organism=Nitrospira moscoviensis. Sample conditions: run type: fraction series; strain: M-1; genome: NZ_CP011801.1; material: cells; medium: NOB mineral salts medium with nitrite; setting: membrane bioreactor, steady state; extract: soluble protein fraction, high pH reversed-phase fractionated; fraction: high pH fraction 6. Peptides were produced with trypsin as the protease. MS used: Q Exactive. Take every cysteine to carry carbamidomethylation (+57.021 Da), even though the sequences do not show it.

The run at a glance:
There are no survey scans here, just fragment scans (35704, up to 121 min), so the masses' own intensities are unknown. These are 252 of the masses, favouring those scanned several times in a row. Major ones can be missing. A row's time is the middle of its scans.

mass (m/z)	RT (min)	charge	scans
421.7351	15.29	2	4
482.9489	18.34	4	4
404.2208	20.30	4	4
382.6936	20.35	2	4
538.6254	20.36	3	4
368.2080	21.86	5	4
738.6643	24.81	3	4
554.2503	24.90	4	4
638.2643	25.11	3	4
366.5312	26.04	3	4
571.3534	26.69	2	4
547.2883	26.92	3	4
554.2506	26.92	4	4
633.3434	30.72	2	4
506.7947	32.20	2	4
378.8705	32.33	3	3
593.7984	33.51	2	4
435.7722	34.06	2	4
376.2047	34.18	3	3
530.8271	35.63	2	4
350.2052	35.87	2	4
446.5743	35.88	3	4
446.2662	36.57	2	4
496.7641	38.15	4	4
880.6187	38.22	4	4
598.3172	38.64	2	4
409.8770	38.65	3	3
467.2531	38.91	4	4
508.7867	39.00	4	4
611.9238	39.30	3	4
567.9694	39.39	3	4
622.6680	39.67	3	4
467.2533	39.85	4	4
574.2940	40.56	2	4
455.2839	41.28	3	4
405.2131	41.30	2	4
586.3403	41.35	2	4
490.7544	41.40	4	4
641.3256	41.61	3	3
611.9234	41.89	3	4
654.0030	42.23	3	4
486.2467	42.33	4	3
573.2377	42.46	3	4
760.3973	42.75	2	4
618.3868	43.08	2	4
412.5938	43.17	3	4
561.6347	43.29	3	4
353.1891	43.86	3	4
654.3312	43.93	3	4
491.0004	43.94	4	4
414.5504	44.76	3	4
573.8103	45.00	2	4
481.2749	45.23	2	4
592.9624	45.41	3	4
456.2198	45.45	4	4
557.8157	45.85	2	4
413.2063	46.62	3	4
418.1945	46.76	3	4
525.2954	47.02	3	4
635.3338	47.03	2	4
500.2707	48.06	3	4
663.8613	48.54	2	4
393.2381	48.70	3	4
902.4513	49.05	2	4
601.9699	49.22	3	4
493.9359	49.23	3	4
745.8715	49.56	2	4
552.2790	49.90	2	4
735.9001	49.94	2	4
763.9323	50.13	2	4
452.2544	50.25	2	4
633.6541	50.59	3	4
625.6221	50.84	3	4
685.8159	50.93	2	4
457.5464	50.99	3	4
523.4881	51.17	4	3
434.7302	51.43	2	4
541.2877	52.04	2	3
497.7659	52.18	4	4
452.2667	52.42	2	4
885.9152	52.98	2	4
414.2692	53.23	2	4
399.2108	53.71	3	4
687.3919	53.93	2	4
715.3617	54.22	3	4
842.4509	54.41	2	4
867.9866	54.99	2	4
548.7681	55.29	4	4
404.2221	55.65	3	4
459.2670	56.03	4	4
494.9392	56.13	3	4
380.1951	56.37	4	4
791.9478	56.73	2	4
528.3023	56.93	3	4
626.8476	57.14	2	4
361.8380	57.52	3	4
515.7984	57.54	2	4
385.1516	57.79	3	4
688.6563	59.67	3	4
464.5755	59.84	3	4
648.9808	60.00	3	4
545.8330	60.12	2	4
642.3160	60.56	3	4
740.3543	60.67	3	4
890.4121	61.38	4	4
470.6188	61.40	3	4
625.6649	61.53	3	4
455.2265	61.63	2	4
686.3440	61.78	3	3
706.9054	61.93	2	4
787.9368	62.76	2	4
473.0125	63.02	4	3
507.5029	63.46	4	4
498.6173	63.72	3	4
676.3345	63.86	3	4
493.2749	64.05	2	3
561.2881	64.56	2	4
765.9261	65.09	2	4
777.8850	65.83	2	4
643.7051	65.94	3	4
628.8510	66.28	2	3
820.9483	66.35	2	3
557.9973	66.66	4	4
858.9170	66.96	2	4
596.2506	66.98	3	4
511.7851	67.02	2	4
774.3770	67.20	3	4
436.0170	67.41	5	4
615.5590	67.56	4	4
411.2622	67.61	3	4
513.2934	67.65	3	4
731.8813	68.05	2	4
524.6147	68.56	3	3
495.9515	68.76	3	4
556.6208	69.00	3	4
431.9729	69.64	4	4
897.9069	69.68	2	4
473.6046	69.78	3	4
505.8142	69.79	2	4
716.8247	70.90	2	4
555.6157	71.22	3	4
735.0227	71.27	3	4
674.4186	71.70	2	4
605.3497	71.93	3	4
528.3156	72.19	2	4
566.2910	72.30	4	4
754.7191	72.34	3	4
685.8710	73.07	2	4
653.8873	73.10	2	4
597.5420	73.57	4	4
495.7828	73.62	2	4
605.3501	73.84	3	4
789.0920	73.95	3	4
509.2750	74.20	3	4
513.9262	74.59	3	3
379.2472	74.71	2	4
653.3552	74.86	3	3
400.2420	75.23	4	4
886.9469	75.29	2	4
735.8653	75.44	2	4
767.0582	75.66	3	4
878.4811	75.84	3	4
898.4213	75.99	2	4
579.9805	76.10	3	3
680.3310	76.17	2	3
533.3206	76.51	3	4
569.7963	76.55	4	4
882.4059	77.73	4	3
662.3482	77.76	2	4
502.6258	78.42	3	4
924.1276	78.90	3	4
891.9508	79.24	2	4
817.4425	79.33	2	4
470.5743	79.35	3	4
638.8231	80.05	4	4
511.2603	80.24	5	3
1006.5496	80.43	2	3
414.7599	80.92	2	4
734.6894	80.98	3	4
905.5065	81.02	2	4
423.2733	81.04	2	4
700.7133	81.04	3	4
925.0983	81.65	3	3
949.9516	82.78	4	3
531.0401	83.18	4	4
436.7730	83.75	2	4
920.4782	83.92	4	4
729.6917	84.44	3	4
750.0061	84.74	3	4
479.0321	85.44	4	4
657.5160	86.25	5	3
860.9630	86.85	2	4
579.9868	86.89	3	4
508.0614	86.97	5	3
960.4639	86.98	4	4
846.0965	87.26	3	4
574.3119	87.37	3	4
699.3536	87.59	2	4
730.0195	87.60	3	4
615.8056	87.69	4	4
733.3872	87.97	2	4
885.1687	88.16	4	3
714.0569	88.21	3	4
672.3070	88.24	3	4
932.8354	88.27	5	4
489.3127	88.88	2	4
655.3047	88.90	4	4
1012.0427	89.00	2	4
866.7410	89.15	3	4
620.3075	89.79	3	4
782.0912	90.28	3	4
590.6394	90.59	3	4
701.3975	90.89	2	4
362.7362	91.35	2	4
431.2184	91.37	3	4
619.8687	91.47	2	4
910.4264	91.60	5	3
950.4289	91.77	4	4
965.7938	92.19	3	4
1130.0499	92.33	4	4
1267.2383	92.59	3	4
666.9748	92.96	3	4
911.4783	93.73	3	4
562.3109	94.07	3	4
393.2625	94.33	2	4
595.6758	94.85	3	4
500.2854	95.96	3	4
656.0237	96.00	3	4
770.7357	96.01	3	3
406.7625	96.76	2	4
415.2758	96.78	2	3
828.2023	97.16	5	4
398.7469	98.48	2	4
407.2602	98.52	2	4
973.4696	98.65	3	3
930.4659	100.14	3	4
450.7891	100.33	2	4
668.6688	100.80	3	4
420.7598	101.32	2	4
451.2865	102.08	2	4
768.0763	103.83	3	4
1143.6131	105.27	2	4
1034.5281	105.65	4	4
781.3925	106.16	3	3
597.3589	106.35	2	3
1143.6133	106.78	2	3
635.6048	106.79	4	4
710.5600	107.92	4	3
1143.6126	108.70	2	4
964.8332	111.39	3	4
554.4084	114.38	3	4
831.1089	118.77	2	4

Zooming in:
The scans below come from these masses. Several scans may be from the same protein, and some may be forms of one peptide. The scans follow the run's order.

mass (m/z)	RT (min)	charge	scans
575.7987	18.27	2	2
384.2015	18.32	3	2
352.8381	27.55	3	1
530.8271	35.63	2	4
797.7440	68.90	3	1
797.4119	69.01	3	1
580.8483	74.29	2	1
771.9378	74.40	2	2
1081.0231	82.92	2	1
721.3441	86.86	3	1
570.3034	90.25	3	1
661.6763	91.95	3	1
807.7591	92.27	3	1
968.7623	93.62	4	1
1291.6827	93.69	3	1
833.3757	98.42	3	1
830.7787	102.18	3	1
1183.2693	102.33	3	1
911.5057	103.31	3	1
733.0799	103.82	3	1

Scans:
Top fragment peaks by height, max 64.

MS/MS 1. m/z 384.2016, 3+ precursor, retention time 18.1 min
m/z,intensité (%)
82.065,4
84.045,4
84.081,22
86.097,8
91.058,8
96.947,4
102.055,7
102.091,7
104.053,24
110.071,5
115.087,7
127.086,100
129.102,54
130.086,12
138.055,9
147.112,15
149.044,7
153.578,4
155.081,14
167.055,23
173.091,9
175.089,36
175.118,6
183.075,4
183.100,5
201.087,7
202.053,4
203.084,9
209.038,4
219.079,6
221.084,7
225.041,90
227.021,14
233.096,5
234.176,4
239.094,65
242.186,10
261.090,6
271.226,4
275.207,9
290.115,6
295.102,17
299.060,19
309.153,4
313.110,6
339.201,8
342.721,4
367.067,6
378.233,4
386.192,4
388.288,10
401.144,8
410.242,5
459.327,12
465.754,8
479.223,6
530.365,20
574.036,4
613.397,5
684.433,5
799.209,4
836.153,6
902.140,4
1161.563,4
Ranked matches:
- AMEAAM[Oxidation]AALKK (prob. 95%)
- AM[Oxidation]EAAMAALKK (prob. 5%)
Too few site-determining ions to place the modification firmly.
Labelled peaks (first sequence): Imm-E-H2O at 84.05, Imm-K-NH3 at 84.08, Imm-L/I at 86.10, Imm-E at 102.06, Imm-M at 104.05, y_1-H2O+ at 129.10, y_1-NH3+ at 130.09, y_1+ at 147.11, a_2+ at 175.09, b_2+ at 203.08, y_2+ at 275.21, internal AAM[Oxidation] at 290.12, y_6++ at 339.20, y_3+ at 388.29, y_8++ at 410.24, y_4+ at 459.33, y_9-H2O++ at 465.75, y_5+ at 530.37, y_6-CH4SO+ at 613.40, y_7-CH4SO+ at 684.43

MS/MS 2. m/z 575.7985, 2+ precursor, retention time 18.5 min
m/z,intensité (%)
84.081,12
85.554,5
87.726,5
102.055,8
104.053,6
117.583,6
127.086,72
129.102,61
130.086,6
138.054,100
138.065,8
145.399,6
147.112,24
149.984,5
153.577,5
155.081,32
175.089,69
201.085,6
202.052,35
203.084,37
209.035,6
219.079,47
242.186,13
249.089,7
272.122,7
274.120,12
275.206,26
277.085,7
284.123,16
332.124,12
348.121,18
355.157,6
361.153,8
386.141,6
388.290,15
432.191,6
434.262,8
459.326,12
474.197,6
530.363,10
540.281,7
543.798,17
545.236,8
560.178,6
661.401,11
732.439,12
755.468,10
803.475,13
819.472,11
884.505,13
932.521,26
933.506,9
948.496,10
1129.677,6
The same neutral mass as scan 1, at another charge and at about the same time. A modification may sit on another residue here, which would move the fragments between the two sites. Recurring here: scan 1's y_1+, y_2+, y_3+, y_4+ and y_5+.
Ranked matches:
- AM[Oxidation]EAAMAALKK (prob. 99%)
Labelled peaks: Imm-K-NH3 at 84.08, Imm-E at 102.06, Imm-M at 104.05, y_1-H2O+ at 129.10, y_1-NH3+ at 130.09, y_1+ at 147.11, b_2-CH4SO+ at 155.08, b_2+ at 219.08, internal EAA at 272.12, internal AAM at 274.12, y_2+ at 275.21, b_3-CH4SO+ at 284.12, b_3+ at 348.12, b_4-CH4SO+ at 355.16, y_3+ at 388.29, y_4+ at 459.33, y_5+ at 530.36, y_10++ at 540.28, precursor-CH4SO++ at 543.80, y_6+ at 661.40, y_7+ at 732.44, y_8+ at 803.48, y_9+ at 932.52

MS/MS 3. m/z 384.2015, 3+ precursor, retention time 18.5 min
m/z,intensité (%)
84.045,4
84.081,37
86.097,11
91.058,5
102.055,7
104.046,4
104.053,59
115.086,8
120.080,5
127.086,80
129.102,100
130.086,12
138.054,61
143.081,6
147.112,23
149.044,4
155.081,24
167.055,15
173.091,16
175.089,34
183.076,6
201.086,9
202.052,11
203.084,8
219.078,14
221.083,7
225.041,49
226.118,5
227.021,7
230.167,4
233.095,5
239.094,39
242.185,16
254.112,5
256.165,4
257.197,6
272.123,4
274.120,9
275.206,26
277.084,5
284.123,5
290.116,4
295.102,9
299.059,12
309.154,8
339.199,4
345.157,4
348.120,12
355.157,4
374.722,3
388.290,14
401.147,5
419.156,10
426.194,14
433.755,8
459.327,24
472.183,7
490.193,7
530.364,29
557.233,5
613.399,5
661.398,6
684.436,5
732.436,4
The same neutral mass as scan 2, at another charge and at about the same time. Shared peaks include scan 2's b_3+, y_1+, y_2+, y_3+, y_4+, y_5+, y_6+ and y_7+.
Ranked matches:
- AM[Oxidation]EAAMAALKK (prob. 99%)
Labelled peaks: Imm-E-H2O at 84.05, Imm-K-NH3 at 84.08, Imm-L/I at 86.10, Imm-E at 102.06, Imm-M at 104.05, y_1-H2O+ at 129.10, y_1-NH3+ at 130.09, y_1+ at 147.11, b_2-CH4SO+ at 155.08, b_2+ at 219.08, y_4++ at 230.17, internal EAA-H2O at 254.11, internal AAL at 256.17, y_2-H2O+ at 257.20, internal EAA at 272.12, internal AAM at 274.12, y_2+ at 275.21, b_3-CH4SO+ at 284.12, internal AAMA at 345.16, b_3+ at 348.12, b_4-CH4SO+ at 355.16, y_3+ at 388.29, b_4-H2O+ at 401.15, b_4+ at 419.16, b_5-CH4SO+ at 426.19, y_4+ at 459.33, b_5-H2O+ at 472.18, b_5+ at 490.19, y_5+ at 530.36, b_6-CH4SO+ at 557.23, y_6+ at 661.40, y_7+ at 732.44

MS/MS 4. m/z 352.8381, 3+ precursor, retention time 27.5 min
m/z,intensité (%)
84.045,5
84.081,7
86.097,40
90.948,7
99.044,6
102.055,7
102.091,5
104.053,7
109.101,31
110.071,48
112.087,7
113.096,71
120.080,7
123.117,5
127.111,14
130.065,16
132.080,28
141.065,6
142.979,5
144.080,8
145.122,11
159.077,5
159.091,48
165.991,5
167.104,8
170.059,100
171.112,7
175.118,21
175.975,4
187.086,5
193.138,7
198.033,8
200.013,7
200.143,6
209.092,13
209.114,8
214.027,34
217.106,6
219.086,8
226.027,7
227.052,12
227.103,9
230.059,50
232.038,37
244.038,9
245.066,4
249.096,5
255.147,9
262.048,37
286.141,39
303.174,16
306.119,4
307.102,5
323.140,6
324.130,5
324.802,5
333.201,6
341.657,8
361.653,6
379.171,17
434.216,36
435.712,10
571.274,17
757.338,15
Ranked matches:
- WLGEHMQR (prob. 99%)
Labelled peaks: Imm-E-H2O at 84.05, Imm-L/I at 86.10, Imm-E at 102.06, Imm-M at 104.05, Imm-H at 110.07, Imm-R-NH3 at 112.09, Imm-W at 159.09, y_1+ at 175.12, y_4++ at 286.14, y_2+ at 303.17, internal GEH-H2O at 306.12, internal GEH at 324.13, y_5-H2O++ at 341.66, y_6++ at 379.17, y_3+ at 434.22, y_7++ at 435.71, y_4+ at 571.27, y_6+ at 757.34

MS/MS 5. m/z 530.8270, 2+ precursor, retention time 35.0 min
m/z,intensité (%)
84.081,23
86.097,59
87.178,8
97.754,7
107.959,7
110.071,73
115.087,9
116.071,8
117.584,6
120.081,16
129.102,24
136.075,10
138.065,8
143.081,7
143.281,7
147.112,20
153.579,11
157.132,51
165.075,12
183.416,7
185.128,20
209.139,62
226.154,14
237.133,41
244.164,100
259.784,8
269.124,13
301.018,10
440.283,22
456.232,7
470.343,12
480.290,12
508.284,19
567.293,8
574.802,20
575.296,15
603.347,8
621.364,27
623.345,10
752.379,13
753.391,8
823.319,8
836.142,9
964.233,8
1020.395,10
Ranked matches:
- HVSALIPVPK (prob. 99%)
Labelled peaks: Imm-K-NH3 at 84.08, Imm-L/I at 86.10, Imm-H at 110.07, y_1-H2O+ at 129.10, y_1+ at 147.11, internal AL-CO at 157.13, internal AL at 185.13, a_2+ at 209.14, y_2-H2O+ at 226.15, b_2+ at 237.13, y_2+ at 244.16, y_4+ at 440.28, a_5+ at 480.29, b_5+ at 508.28, b_6+ at 621.36

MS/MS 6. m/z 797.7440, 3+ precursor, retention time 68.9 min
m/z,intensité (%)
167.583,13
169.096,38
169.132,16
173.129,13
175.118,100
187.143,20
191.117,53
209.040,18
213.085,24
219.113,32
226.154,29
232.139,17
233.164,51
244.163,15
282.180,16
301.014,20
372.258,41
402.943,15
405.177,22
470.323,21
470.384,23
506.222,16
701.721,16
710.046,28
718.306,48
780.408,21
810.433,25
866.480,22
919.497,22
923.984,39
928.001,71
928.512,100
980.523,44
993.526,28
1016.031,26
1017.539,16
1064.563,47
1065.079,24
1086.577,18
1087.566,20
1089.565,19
Ranked matches:
- AFADMPVVFLTAHSDRDTLKR via the M+1 peak (prob. 90%)
Labelled peaks: y_1+ at 175.12, a_2+ at 191.12, b_2+ at 219.11, b_4+ at 405.18, y_13++ at 780.41, y_16-NH3++ at 919.50, y_16++ at 928.00, y_17++ at 993.53, y_19++ at 1086.58

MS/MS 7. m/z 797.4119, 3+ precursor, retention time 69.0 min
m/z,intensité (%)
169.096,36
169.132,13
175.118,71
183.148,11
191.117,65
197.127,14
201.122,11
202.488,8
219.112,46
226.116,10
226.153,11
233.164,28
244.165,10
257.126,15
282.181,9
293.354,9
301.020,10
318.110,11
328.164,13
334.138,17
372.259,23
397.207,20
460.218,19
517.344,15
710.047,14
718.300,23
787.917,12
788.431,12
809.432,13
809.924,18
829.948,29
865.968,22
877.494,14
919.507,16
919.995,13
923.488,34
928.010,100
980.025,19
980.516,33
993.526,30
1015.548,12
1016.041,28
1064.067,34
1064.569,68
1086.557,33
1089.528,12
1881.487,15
Ranked matches:
- AFADMPVVFLTAHSDRDTLKR (prob. 90%)
Labelled peaks: y_1+ at 175.12, a_2+ at 191.12, b_2+ at 219.11, internal ADM at 318.11, internal MPV at 328.16, internal FAD at 334.14, y_4+ at 517.34, y_14++ at 829.95, y_16++ at 928.01, y_17++ at 993.53, y_19++ at 1086.56

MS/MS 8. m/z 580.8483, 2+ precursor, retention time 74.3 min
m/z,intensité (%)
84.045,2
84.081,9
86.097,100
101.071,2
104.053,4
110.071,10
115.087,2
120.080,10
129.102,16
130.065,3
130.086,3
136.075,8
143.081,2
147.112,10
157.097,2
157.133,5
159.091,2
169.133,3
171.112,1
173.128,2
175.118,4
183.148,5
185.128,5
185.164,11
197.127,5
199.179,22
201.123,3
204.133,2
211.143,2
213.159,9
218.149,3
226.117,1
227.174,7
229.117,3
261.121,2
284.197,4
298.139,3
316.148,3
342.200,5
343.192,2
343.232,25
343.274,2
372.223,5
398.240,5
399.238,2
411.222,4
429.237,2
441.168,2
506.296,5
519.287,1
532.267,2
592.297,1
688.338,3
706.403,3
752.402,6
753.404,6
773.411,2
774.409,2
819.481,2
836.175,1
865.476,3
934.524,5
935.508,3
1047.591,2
Ranked matches:
- ILDLSLYPVK (prob. 99%)
Labelled peaks: Imm-K-NH3 at 84.08, Imm-L/I at 86.10, y_1-H2O+ at 129.10, y_1-NH3+ at 130.09, Imm-Y at 136.08, y_1+ at 147.11, internal PV-CO at 169.13, internal LS-CO at 173.13, internal PV at 197.13, a_2+ at 199.18, internal LS at 201.12, b_2+ at 227.17, internal LD at 229.12, internal YP at 261.12, internal DLS-H2O at 298.14, internal DLS at 316.15, b_3+ at 342.20, y_3+ at 343.23, y_4+ at 506.30, y_6+ at 706.40, y_7+ at 819.48, y_8+ at 934.52, y_9+ at 1047.59

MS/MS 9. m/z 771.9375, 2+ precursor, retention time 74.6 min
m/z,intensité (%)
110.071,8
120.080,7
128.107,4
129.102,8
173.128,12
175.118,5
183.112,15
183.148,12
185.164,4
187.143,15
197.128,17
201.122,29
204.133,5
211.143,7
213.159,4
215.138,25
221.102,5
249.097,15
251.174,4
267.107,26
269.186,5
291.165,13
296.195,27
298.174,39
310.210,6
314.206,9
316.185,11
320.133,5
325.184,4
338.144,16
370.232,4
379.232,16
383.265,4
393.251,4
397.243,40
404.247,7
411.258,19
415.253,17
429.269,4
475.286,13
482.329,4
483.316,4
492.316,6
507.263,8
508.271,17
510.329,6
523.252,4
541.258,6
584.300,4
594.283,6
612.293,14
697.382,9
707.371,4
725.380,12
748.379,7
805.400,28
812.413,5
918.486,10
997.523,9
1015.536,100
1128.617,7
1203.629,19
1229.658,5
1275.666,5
Ranked matches:
- VTLTLPLGGSEALSGK (prob. 99%)
Labelled peaks: y_1-H2O+ at 129.10, a_2+ at 173.13, b_2-H2O+ at 183.11, internal LP-CO at 183.15, internal TL-CO at 187.14, internal TL-H2O at 197.13, b_2+ at 201.12, y_2+ at 204.13, internal LP at 211.14, internal TL at 215.14, y_3+ at 291.17, b_3-H2O+ at 296.20, internal TLT-H2O at 298.17, b_3+ at 314.21, internal TLT at 316.19, internal PLGG at 325.18, b_4-H2O+ at 397.24, y_4+ at 404.25, b_4+ at 415.25, internal TLTL at 429.27, y_5+ at 475.29, y_11++ at 508.27, b_5-H2O+ at 510.33, internal PLGGSE at 541.26, y_8+ at 748.38, y_9+ at 805.40, y_10+ at 918.49, y_11-H2O+ at 997.52, y_11+ at 1015.54, y_12+ at 1128.62, y_13+ at 1229.66

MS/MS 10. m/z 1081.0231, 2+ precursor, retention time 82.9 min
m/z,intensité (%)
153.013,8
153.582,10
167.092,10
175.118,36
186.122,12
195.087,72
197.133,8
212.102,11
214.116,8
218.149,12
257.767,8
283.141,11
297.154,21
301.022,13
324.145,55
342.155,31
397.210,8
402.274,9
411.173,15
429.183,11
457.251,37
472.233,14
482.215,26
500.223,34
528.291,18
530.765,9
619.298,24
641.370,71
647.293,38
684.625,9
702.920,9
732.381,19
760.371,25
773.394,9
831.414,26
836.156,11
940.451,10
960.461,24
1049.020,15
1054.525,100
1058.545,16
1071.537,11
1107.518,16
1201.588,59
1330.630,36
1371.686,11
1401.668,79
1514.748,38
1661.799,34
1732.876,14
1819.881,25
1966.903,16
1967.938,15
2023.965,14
Ranked matches:
- HGFSAFLAEFPNSDLAPNAR (prob. 99%)
Labelled peaks: a_2+ at 167.09, y_1+ at 175.12, b_2+ at 195.09, internal PN at 212.10, internal APN at 283.14, b_3-H2O+ at 324.15, b_3+ at 342.16, b_4-H2O+ at 411.17, b_4+ at 429.18, y_4+ at 457.25, b_5-H2O+ at 482.22, b_5+ at 500.22, y_5+ at 528.29, a_6+ at 619.30, y_6+ at 641.37, b_6+ at 647.29, a_7+ at 732.38, b_7+ at 760.37, b_8+ at 831.41, y_9-NH3+ at 940.45, b_9+ at 960.46, y_10+ at 1054.53, b_10+ at 1107.52, y_11+ at 1201.59, y_12+ at 1330.63, y_13+ at 1401.67, y_14+ at 1514.75, y_15+ at 1661.80, y_16+ at 1732.88, y_17+ at 1819.88, y_19+ at 2023.97

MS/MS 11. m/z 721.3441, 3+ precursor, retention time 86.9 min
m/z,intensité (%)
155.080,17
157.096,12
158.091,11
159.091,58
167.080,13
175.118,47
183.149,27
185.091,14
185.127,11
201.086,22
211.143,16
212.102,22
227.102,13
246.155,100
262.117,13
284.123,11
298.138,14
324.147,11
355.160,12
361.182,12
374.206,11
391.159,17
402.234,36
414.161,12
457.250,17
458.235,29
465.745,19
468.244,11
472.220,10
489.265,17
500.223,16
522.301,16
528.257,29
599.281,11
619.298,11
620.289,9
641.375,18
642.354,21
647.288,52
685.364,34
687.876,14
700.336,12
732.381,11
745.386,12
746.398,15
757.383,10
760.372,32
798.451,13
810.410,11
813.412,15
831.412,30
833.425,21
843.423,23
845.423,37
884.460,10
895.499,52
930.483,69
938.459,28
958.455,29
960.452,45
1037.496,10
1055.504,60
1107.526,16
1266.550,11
Against scan 10, this peptide measures about 0.98 Da heavier. Recurring here: that scan's b_5+, b_6+, b_7+, b_8+, b_9+, b_10+ and y_1+. Moved by the same mass: that scan's y_4+ to 458.24, y_6+ to 642.35, y_10+ to 1055.50.
Ranked matches:
- HGFSAFLAEFPNSDLAPN[Deamidated]AR (prob. 98%)
Labelled peaks: y_1-NH3+ at 158.09, y_1+ at 175.12, y_2+ at 246.16, internal APN[Deamidated] at 284.12, b_6++ at 324.15, internal APN[Deamidated]A at 355.16, y_3+ at 361.18, internal PNSD at 414.16, y_4+ at 458.24, b_5+ at 500.22, y_10++ at 528.26, a_6+ at 619.30, y_6+ at 642.35, b_6+ at 647.29, a_7+ at 732.38, y_7+ at 757.38, b_7+ at 760.37, b_8+ at 831.41, y_9+ at 958.46, b_9+ at 960.45, y_10-H2O+ at 1037.50, y_10+ at 1055.50, b_10+ at 1107.53

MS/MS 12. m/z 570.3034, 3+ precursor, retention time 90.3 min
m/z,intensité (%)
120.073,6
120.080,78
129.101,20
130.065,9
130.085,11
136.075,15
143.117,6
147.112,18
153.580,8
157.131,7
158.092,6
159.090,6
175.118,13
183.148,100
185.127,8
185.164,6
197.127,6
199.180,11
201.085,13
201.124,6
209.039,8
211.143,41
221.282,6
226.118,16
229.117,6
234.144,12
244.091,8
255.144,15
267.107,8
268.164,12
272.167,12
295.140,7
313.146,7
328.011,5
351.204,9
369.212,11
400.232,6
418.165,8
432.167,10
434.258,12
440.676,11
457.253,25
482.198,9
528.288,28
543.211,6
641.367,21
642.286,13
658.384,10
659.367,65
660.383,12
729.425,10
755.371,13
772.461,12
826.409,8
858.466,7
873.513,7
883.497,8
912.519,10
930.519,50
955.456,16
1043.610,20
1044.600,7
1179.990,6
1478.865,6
Ranked matches:
- HEFEVIAELLAGQPR (prob. 99%)
Labelled peaks: Imm-F at 120.08, y_1-NH3+ at 158.09, y_1+ at 175.12, y_2-NH3+ at 255.14, b_2+ at 267.11, y_2+ at 272.17, y_7-NH3++ at 369.21, y_3+ at 400.23, y_4+ at 457.25, y_5+ at 528.29, b_4+ at 543.21, y_6+ at 641.37, b_5+ at 642.29, b_6+ at 755.37, b_7+ at 826.41, y_8+ at 883.50, b_8+ at 955.46

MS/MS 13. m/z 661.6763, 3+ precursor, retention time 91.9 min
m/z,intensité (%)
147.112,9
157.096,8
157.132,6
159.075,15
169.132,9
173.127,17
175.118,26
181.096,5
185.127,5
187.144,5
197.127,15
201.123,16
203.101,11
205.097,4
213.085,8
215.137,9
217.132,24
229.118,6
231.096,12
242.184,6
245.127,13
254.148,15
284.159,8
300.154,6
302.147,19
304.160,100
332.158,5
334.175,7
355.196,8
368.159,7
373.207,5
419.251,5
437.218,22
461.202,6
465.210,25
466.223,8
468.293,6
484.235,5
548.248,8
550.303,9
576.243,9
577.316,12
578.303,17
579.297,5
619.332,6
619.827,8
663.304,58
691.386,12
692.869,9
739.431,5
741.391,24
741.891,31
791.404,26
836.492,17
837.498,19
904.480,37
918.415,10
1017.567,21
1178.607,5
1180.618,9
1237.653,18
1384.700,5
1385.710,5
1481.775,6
Ranked matches:
- ASLTEPFGYILKPFDER (prob. 99%)
Labelled peaks: b_2+ at 159.08, internal SL-CO at 173.13, y_1+ at 175.12, internal LT-CO at 187.14, internal LT-H2O at 197.13, internal SL at 201.12, internal TE-CO at 203.10, internal FG at 205.10, internal TE-H2O at 213.09, internal LT at 215.14, internal PF-CO at 217.13, internal TE at 231.10, internal LK at 242.18, internal PF at 245.13, b_3-H2O+ at 254.15, internal PFG at 302.15, y_2+ at 304.16, y_5++ at 332.16, internal GYI at 334.18, b_4-H2O+ at 355.20, internal FGY at 368.16, b_4+ at 373.21, internal PFGY at 465.21, b_5-H2O+ at 484.24, y_4-H2O+ at 548.25, y_10++ at 619.33, y_5+ at 663.30, y_11++ at 692.87, y_12++ at 741.39, y_12++ iso1 at 741.89, y_6+ at 791.40, y_7+ at 904.48, y_8+ at 1017.57, y_9+ at 1180.62, y_10+ at 1237.65, y_11+ at 1384.70, y_11+ iso1 at 1385.71, y_12+ at 1481.78

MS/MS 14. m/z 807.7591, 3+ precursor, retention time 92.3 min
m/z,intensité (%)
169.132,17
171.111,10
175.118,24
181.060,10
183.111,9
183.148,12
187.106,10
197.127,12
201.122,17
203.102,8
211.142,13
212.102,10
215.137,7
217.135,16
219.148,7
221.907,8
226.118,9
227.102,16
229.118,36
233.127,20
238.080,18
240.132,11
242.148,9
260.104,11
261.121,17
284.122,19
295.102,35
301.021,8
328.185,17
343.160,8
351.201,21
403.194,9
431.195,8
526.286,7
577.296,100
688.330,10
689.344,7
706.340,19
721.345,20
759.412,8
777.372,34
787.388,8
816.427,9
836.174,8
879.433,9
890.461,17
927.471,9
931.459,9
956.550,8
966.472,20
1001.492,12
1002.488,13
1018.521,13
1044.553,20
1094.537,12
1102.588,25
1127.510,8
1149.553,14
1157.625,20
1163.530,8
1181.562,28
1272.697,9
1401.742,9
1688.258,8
Ranked matches:
- LDVAGGPPHSLILMQLAEPEGFK via the M+2 peak (prob. 99%)
Labelled peaks: a_2+ at 201.12, internal GGP at 212.10, b_2+ at 229.12, internal PEG at 284.12, b_3+ at 328.19, internal DVAG at 343.16, y_3+ at 351.20, y_5+ at 577.30, y_6-H2O+ at 688.33, y_6+ at 706.34, y_7+ at 777.37, y_8+ at 890.46, b_10+ at 931.46, y_9-NH3+ at 1001.49, y_9-NH3+ iso1 at 1002.49, y_9+ at 1018.52, b_11+ at 1044.55, y_10+ at 1149.55, b_12+ at 1157.63, b_14+ at 1401.74

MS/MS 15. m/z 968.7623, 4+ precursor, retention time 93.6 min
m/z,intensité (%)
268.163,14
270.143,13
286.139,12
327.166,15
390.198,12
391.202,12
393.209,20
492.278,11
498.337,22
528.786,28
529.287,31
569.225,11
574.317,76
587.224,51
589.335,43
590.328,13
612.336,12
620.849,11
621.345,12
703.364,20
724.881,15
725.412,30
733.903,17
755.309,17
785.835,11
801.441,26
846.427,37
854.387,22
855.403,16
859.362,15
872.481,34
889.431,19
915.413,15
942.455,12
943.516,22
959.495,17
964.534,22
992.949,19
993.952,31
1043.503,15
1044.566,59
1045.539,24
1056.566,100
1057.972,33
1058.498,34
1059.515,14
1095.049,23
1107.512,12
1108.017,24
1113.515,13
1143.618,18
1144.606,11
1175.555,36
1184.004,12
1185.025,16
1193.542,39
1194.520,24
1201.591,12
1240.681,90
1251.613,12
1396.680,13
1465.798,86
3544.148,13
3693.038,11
Ranked matches:
- LADLLQAPAAPPPTPVPASDTDPAVPQPVTAASSEPIIR via the M+1 peak (prob. 90%)
Labelled peaks: internal VPA at 268.16, internal PPPT at 393.21, internal PPTPV at 492.28, y_4+ at 498.34, internal PASDTD at 587.22, internal PPPTPV at 589.34, internal PAVPQP at 590.33, y_12-NH3++ at 612.34, y_12++ at 620.85, y_12++ iso1 at 621.35, y_14-NH3++ at 724.88, b_7+ at 725.41, y_7+ at 801.44, y_8+ at 872.48, y_9+ at 943.52, b_10+ at 964.53, y_10+ at 1044.57, y_11+ at 1143.62, y_12+ at 1240.68, y_14+ at 1465.80

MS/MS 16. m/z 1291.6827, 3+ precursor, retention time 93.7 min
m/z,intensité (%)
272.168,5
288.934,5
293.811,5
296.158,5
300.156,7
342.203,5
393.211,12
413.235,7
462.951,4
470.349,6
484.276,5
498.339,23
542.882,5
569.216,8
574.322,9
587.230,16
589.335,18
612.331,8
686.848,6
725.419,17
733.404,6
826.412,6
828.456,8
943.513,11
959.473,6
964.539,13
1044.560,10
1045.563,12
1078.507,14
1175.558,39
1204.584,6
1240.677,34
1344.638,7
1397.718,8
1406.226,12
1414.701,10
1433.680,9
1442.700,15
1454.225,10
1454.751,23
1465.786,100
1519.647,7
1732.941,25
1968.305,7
Ranked matches:
- LADLLQAPAAPPPTPVPASDTDPAVPQPVTAASSEPIIR via the M+2 peak (prob. 90%)
Labelled peaks: internal PPT at 296.16, b_3+ at 300.16, internal DLL at 342.20, internal PPPT at 393.21, b_4+ at 413.24, y_4+ at 498.34, internal PASDTD at 587.23, y_12-NH3++ at 612.33, b_7+ at 725.42, y_14++ at 733.40, y_9+ at 943.51, b_10+ at 964.54, y_10+ at 1044.56, y_10+ iso1 at 1045.56, y_12+ at 1240.68, y_14+ at 1465.79, y_17+ at 1732.94

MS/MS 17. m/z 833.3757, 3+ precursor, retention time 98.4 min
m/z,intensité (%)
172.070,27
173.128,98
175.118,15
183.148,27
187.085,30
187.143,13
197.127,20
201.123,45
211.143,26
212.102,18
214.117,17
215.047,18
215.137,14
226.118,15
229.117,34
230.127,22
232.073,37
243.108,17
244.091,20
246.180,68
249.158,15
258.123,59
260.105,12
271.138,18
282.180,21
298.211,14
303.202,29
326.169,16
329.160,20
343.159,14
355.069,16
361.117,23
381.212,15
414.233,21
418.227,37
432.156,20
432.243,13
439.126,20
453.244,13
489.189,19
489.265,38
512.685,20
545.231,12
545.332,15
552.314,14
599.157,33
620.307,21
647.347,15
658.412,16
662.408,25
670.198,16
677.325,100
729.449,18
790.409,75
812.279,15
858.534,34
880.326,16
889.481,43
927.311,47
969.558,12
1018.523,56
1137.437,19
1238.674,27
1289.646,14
Ranked matches:
- AWACCYDPLAGN[Deamidated]VEVLGMAGDVK via the M+1 peak (prob. 90%)
Labelled peaks: a_2+ at 230.13, internal AGN[Deamidated] at 244.09, y_2+ at 246.18, b_2+ at 258.12, internal GMA at 260.11, internal PLA at 282.18, internal DPL at 326.17, b_3+ at 329.16, internal AGN[Deamidated]V at 343.16, y_4+ at 418.23, internal CYD at 439.13, b_4+ at 489.19, y_5+ at 489.27, internal CCYD at 599.16, y_6+ at 620.31, y_7+ at 677.33, y_8+ at 790.41, b_6+ at 812.28, y_9+ at 889.48, b_7+ at 927.31, y_10+ at 1018.52, b_9+ at 1137.44, y_13+ at 1289.65

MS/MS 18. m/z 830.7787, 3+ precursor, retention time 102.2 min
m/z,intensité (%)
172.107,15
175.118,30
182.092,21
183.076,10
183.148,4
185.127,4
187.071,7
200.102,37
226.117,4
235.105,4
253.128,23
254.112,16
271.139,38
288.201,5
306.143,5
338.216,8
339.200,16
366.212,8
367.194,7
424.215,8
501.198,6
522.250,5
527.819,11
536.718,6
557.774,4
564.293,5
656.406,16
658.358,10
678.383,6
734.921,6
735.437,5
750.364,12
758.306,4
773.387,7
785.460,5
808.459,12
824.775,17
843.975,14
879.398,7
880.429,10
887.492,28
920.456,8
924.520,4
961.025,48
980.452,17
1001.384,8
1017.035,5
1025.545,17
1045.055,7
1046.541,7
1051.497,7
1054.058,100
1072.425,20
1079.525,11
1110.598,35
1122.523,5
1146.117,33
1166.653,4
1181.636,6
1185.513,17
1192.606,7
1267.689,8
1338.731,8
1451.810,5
Ranked matches:
- QAAIGEFSAFLATEIREPLASIR (prob. 99%)
Labelled peaks: a_2+ at 172.11, y_1+ at 175.12, b_2-H2O+ at 182.09, b_2-NH3+ at 183.08, internal AI at 185.13, b_2+ at 200.10, internal FS at 235.11, b_3-H2O+ at 253.13, b_3-NH3+ at 254.11, b_3+ at 271.14, y_2+ at 288.20, internal FSA at 306.14, b_4-H2O+ at 366.21, b_4-NH3+ at 367.19, b_5-NH3+ at 424.22, y_9++ at 527.82, y_6+ at 656.41, y_12++ at 678.38, y_13++ at 734.92, y_14++ at 808.46, precursor-H2O+++ at 824.78, y_15++ at 843.98, y_16++ at 887.49, y_8-NH3+ at 924.52, y_17++ at 961.03, y_18-NH3++ at 1017.04, y_18++ at 1025.55, y_19-H2O++ at 1045.06, y_19++ at 1054.06, y_20++ at 1110.60, y_21++ at 1146.12, y_10-NH3+ at 1166.65, y_22++ at 1181.64, y_11-NH3+ at 1267.69, y_12-NH3+ at 1338.73, y_13-NH3+ at 1451.81
Likely co-fragmented peptide: DAYHAAEGADALIIVTEWNQFR (3+), giving b_2+ at 187.07, y_5+ at 750.36, b_7+ at 758.31, y_7+ at 980.45, b_11+ at 1072.43, y_8+ at 1079.53, b_12+ at 1185.51, y_9+ at 1192.61

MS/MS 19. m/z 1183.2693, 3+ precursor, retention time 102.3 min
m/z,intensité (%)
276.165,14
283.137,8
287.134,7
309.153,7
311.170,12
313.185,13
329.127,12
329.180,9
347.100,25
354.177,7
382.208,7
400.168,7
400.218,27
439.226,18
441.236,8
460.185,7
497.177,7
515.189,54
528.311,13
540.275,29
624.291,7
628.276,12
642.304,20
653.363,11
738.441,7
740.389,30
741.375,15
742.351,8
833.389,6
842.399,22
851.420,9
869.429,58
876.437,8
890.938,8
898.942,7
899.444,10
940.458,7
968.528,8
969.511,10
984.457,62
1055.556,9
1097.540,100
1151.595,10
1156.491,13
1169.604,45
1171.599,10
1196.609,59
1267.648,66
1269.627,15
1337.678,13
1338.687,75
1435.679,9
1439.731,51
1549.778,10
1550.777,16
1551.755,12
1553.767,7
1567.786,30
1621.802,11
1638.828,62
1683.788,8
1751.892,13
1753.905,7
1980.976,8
Ranked matches:
- LSQAKPLTESNPACADLIAQTAAVLDESLTYTR (prob. 99%)
Labelled peaks: y_2+ at 276.17, internal NPA at 283.14, internal SQA at 287.13, b_3-H2O+ at 311.17, b_6++ at 313.19, internal PAC at 329.13, b_3+ at 329.18, internal CAD at 347.10, b_4-H2O+ at 382.21, b_4+ at 400.22, y_3+ at 439.23, internal CADL at 460.19, internal PACAD at 515.19, b_5+ at 528.31, y_4+ at 540.28, internal PACADL at 628.28, internal PLTESN at 642.30, y_5+ at 653.36, b_7+ at 738.44, y_6+ at 740.39, b_16-H2O++ at 833.39, b_16++ at 842.40, y_7-H2O+ at 851.42, y_7+ at 869.43, b_17++ at 898.94, b_17++ iso1 at 899.44, b_9+ at 968.53, y_8+ at 984.46, y_9+ at 1097.54, b_11-H2O+ at 1151.60, b_11+ at 1169.60, y_10+ at 1196.61, y_11+ at 1267.65, y_12+ at 1338.69, y_13+ at 1439.73, y_14-H2O+ at 1549.78, y_14-H2O+ iso1 at 1550.78, y_14+ at 1567.79, y_15-NH3+ at 1621.80, y_15+ at 1638.83, b_16+ at 1683.79, y_16+ at 1751.89, b_19+ at 1980.98

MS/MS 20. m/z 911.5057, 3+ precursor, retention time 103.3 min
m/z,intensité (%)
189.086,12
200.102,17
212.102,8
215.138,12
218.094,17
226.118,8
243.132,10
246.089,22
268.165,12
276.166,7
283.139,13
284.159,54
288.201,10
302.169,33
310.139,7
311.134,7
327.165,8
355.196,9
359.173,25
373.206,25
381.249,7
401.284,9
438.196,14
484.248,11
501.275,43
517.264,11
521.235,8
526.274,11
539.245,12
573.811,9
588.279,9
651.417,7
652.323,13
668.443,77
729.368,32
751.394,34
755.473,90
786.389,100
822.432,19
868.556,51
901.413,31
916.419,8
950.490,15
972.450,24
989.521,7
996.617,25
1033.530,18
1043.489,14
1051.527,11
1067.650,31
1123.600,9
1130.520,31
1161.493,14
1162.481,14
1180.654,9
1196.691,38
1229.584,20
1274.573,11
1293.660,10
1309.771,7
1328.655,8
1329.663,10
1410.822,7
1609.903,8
Ranked matches:
- TSLAPPDQTLVAQTIEAQLSPGLILR (prob. 98%)
Labelled peaks: b_2+ at 189.09, internal AQ at 200.10, internal TL at 215.14, internal IE at 243.13, internal PGL at 268.17, b_3-H2O+ at 284.16, y_2+ at 288.20, b_3+ at 302.17, internal PPD at 310.14, b_4-H2O+ at 355.20, b_4+ at 373.21, internal PGLI at 381.25, y_3+ at 401.28, internal PPDQ at 438.20, internal PPDQT at 539.25, y_6-NH3+ at 651.42, internal PPDQTL at 652.32, y_6+ at 668.44, y_7+ at 755.47, y_8+ at 868.56, y_9+ at 996.62, y_10+ at 1067.65, b_11+ at 1123.60, y_22++ at 1180.65, y_11+ at 1196.69, y_12+ at 1309.77, y_13+ at 1410.82

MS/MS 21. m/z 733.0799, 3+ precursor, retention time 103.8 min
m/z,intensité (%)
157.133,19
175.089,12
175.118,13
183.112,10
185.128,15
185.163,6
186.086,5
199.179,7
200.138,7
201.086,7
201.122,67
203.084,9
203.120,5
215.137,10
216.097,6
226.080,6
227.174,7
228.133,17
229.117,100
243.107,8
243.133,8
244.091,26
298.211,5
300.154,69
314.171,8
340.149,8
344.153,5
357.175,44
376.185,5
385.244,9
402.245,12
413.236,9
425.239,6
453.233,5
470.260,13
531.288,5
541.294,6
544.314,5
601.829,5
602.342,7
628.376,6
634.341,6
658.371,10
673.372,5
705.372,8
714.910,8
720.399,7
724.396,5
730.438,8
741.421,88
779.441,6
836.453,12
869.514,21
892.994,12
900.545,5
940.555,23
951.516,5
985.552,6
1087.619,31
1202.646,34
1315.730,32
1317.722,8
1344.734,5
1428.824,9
Ranked matches:
- VEAILNEILDFAKPLELNR (prob. 90%)
Labelled peaks: internal AI-CO at 157.13, y_1+ at 175.12, internal AI at 185.13, internal IL-CO at 199.18, internal AK at 200.14, internal EA at 201.09, a_2+ at 201.12, internal EI-CO at 215.14, internal NE-CO at 216.10, internal NE-H2O at 226.08, internal IL at 227.17, internal LN at 228.13, b_2+ at 229.12, internal EI at 243.13, internal NE at 244.09, internal AIL at 298.21, b_3+ at 300.15, internal EAI at 314.17, internal LNE at 357.18, internal LDF at 376.19, a_4+ at 385.24, y_3+ at 402.25, b_4+ at 413.24, internal ILNE at 470.26, y_4+ at 531.29, y_9++ at 544.31, y_10++ at 601.83, y_11++ at 658.37, y_12++ at 714.91, y_6-NH3+ at 724.40, y_6+ at 741.42, y_14++ at 836.45, y_7+ at 869.51, y_15++ at 892.99, y_8+ at 940.56, y_9+ at 1087.62, y_10+ at 1202.65, y_11+ at 1315.73, y_12+ at 1428.82

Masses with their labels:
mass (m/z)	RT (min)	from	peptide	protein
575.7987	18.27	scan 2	AM[Oxidation]EAAMAALKK	Putative Tol-Pal system protein YbgF (Modular protein) (A0A0K2GGL8)
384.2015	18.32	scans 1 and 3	AM[Oxidation]EAAMAALKK	Putative Tol-Pal system protein YbgF (Modular protein) (A0A0K2GGL8)
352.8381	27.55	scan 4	WLGEHMQR	Putative Histidine kinase family (A0A0K2GER9)
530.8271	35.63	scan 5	HVSALIPVPK	Putative Histidine kinase family (A0A0K2GER9)
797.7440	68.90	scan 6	AFADMPVVFLTAHSDRDTLKR via the M+1 peak	Putative Histidine kinase family (A0A0K2GER9)
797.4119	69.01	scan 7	AFADMPVVFLTAHSDRDTLKR	Putative Histidine kinase family (A0A0K2GER9)
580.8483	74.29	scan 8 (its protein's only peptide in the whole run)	ILDLSLYPVK	Radical SAM superfamily protein (A0A0K2G7N6) (rests on one peptide)
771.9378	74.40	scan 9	VTLTLPLGGSEALSGK	Putative Histidine kinase family (A0A0K2GER9)
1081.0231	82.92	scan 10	HGFSAFLAEFPNSDLAPNAR	Putative Tol-Pal system protein YbgF (Modular protein) (A0A0K2GGL8)
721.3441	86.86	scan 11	HGFSAFLAEFPNSDLAPN[Deamidated]AR	Putative Tol-Pal system protein YbgF (Modular protein) (A0A0K2GGL8)
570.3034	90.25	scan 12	HEFEVIAELLAGQPR	Putative Phosphotransferase (A0A0K2GHM3)
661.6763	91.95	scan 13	ASLTEPFGYILKPFDER	Putative Histidine kinase family (A0A0K2GER9)
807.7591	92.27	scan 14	LDVAGGPPHSLILMQLAEPEGFK via the M+2 peak	Putative Phosphotransferase (A0A0K2GHM3)
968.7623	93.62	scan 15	LADLLQAPAAPPPTPVPASDTDPAVPQPVTAASSEPIIR via the M+1 peak	histidine kinase (A0A0K2G7U8)
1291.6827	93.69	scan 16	LADLLQAPAAPPPTPVPASDTDPAVPQPVTAASSEPIIR via the M+2 peak	histidine kinase (A0A0K2G7U8)
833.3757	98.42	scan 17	AWACCYDPLAGN[Deamidated]VEVLGMAGDVK via the M+1 peak	histidine kinase (A0A0K2G7U8)
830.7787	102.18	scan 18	QAAIGEFSAFLATEIREPLASIR	histidine kinase (A0A0K2G7U8)
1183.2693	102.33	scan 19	LSQAKPLTESNPACADLIAQTAAVLDESLTYTR	Putative Histidine kinase family (A0A0K2GER9)
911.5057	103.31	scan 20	TSLAPPDQTLVAQTIEAQLSPGLILR	Putative Phosphotransferase (A0A0K2GHM3)
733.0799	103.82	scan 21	VEAILNEILDFAKPLELNR	histidine kinase (A0A0K2G7U8)

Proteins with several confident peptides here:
- Scans 1, 2, 3, 10 and 11: 2 peptides of Putative Tol-Pal system protein YbgF (Modular protein) (NITMOv2_3694, A0A0K2GGL8). These scans cover residues 156-166 and 426-445 of its 529 residues.
- Scans 4, 5, 6, 7, 9, 13 and 19: 6 peptides of Putative Histidine kinase family (NITMOv2_2701, A0A0K2GER9). These scans cover residues 73-110, 178-187, 318-350, 372-379 and 490-505 of its 685 residues.
- Scans 12, 14 and 20: 3 peptides of Putative Phosphotransferase (NITMOv2_3741, A0A0K2GHM3). These scans cover residues 11-36, 53-75 and 210-224 of its 367 residues.
- Scans 15, 16, 17, 18 and 21: 4 peptides of histidine kinase (NITMOv2_0569, A0A0K2G7U8). These scans cover residues 225-247, 346-384, 389-411 and 441-459 of its 627 residues.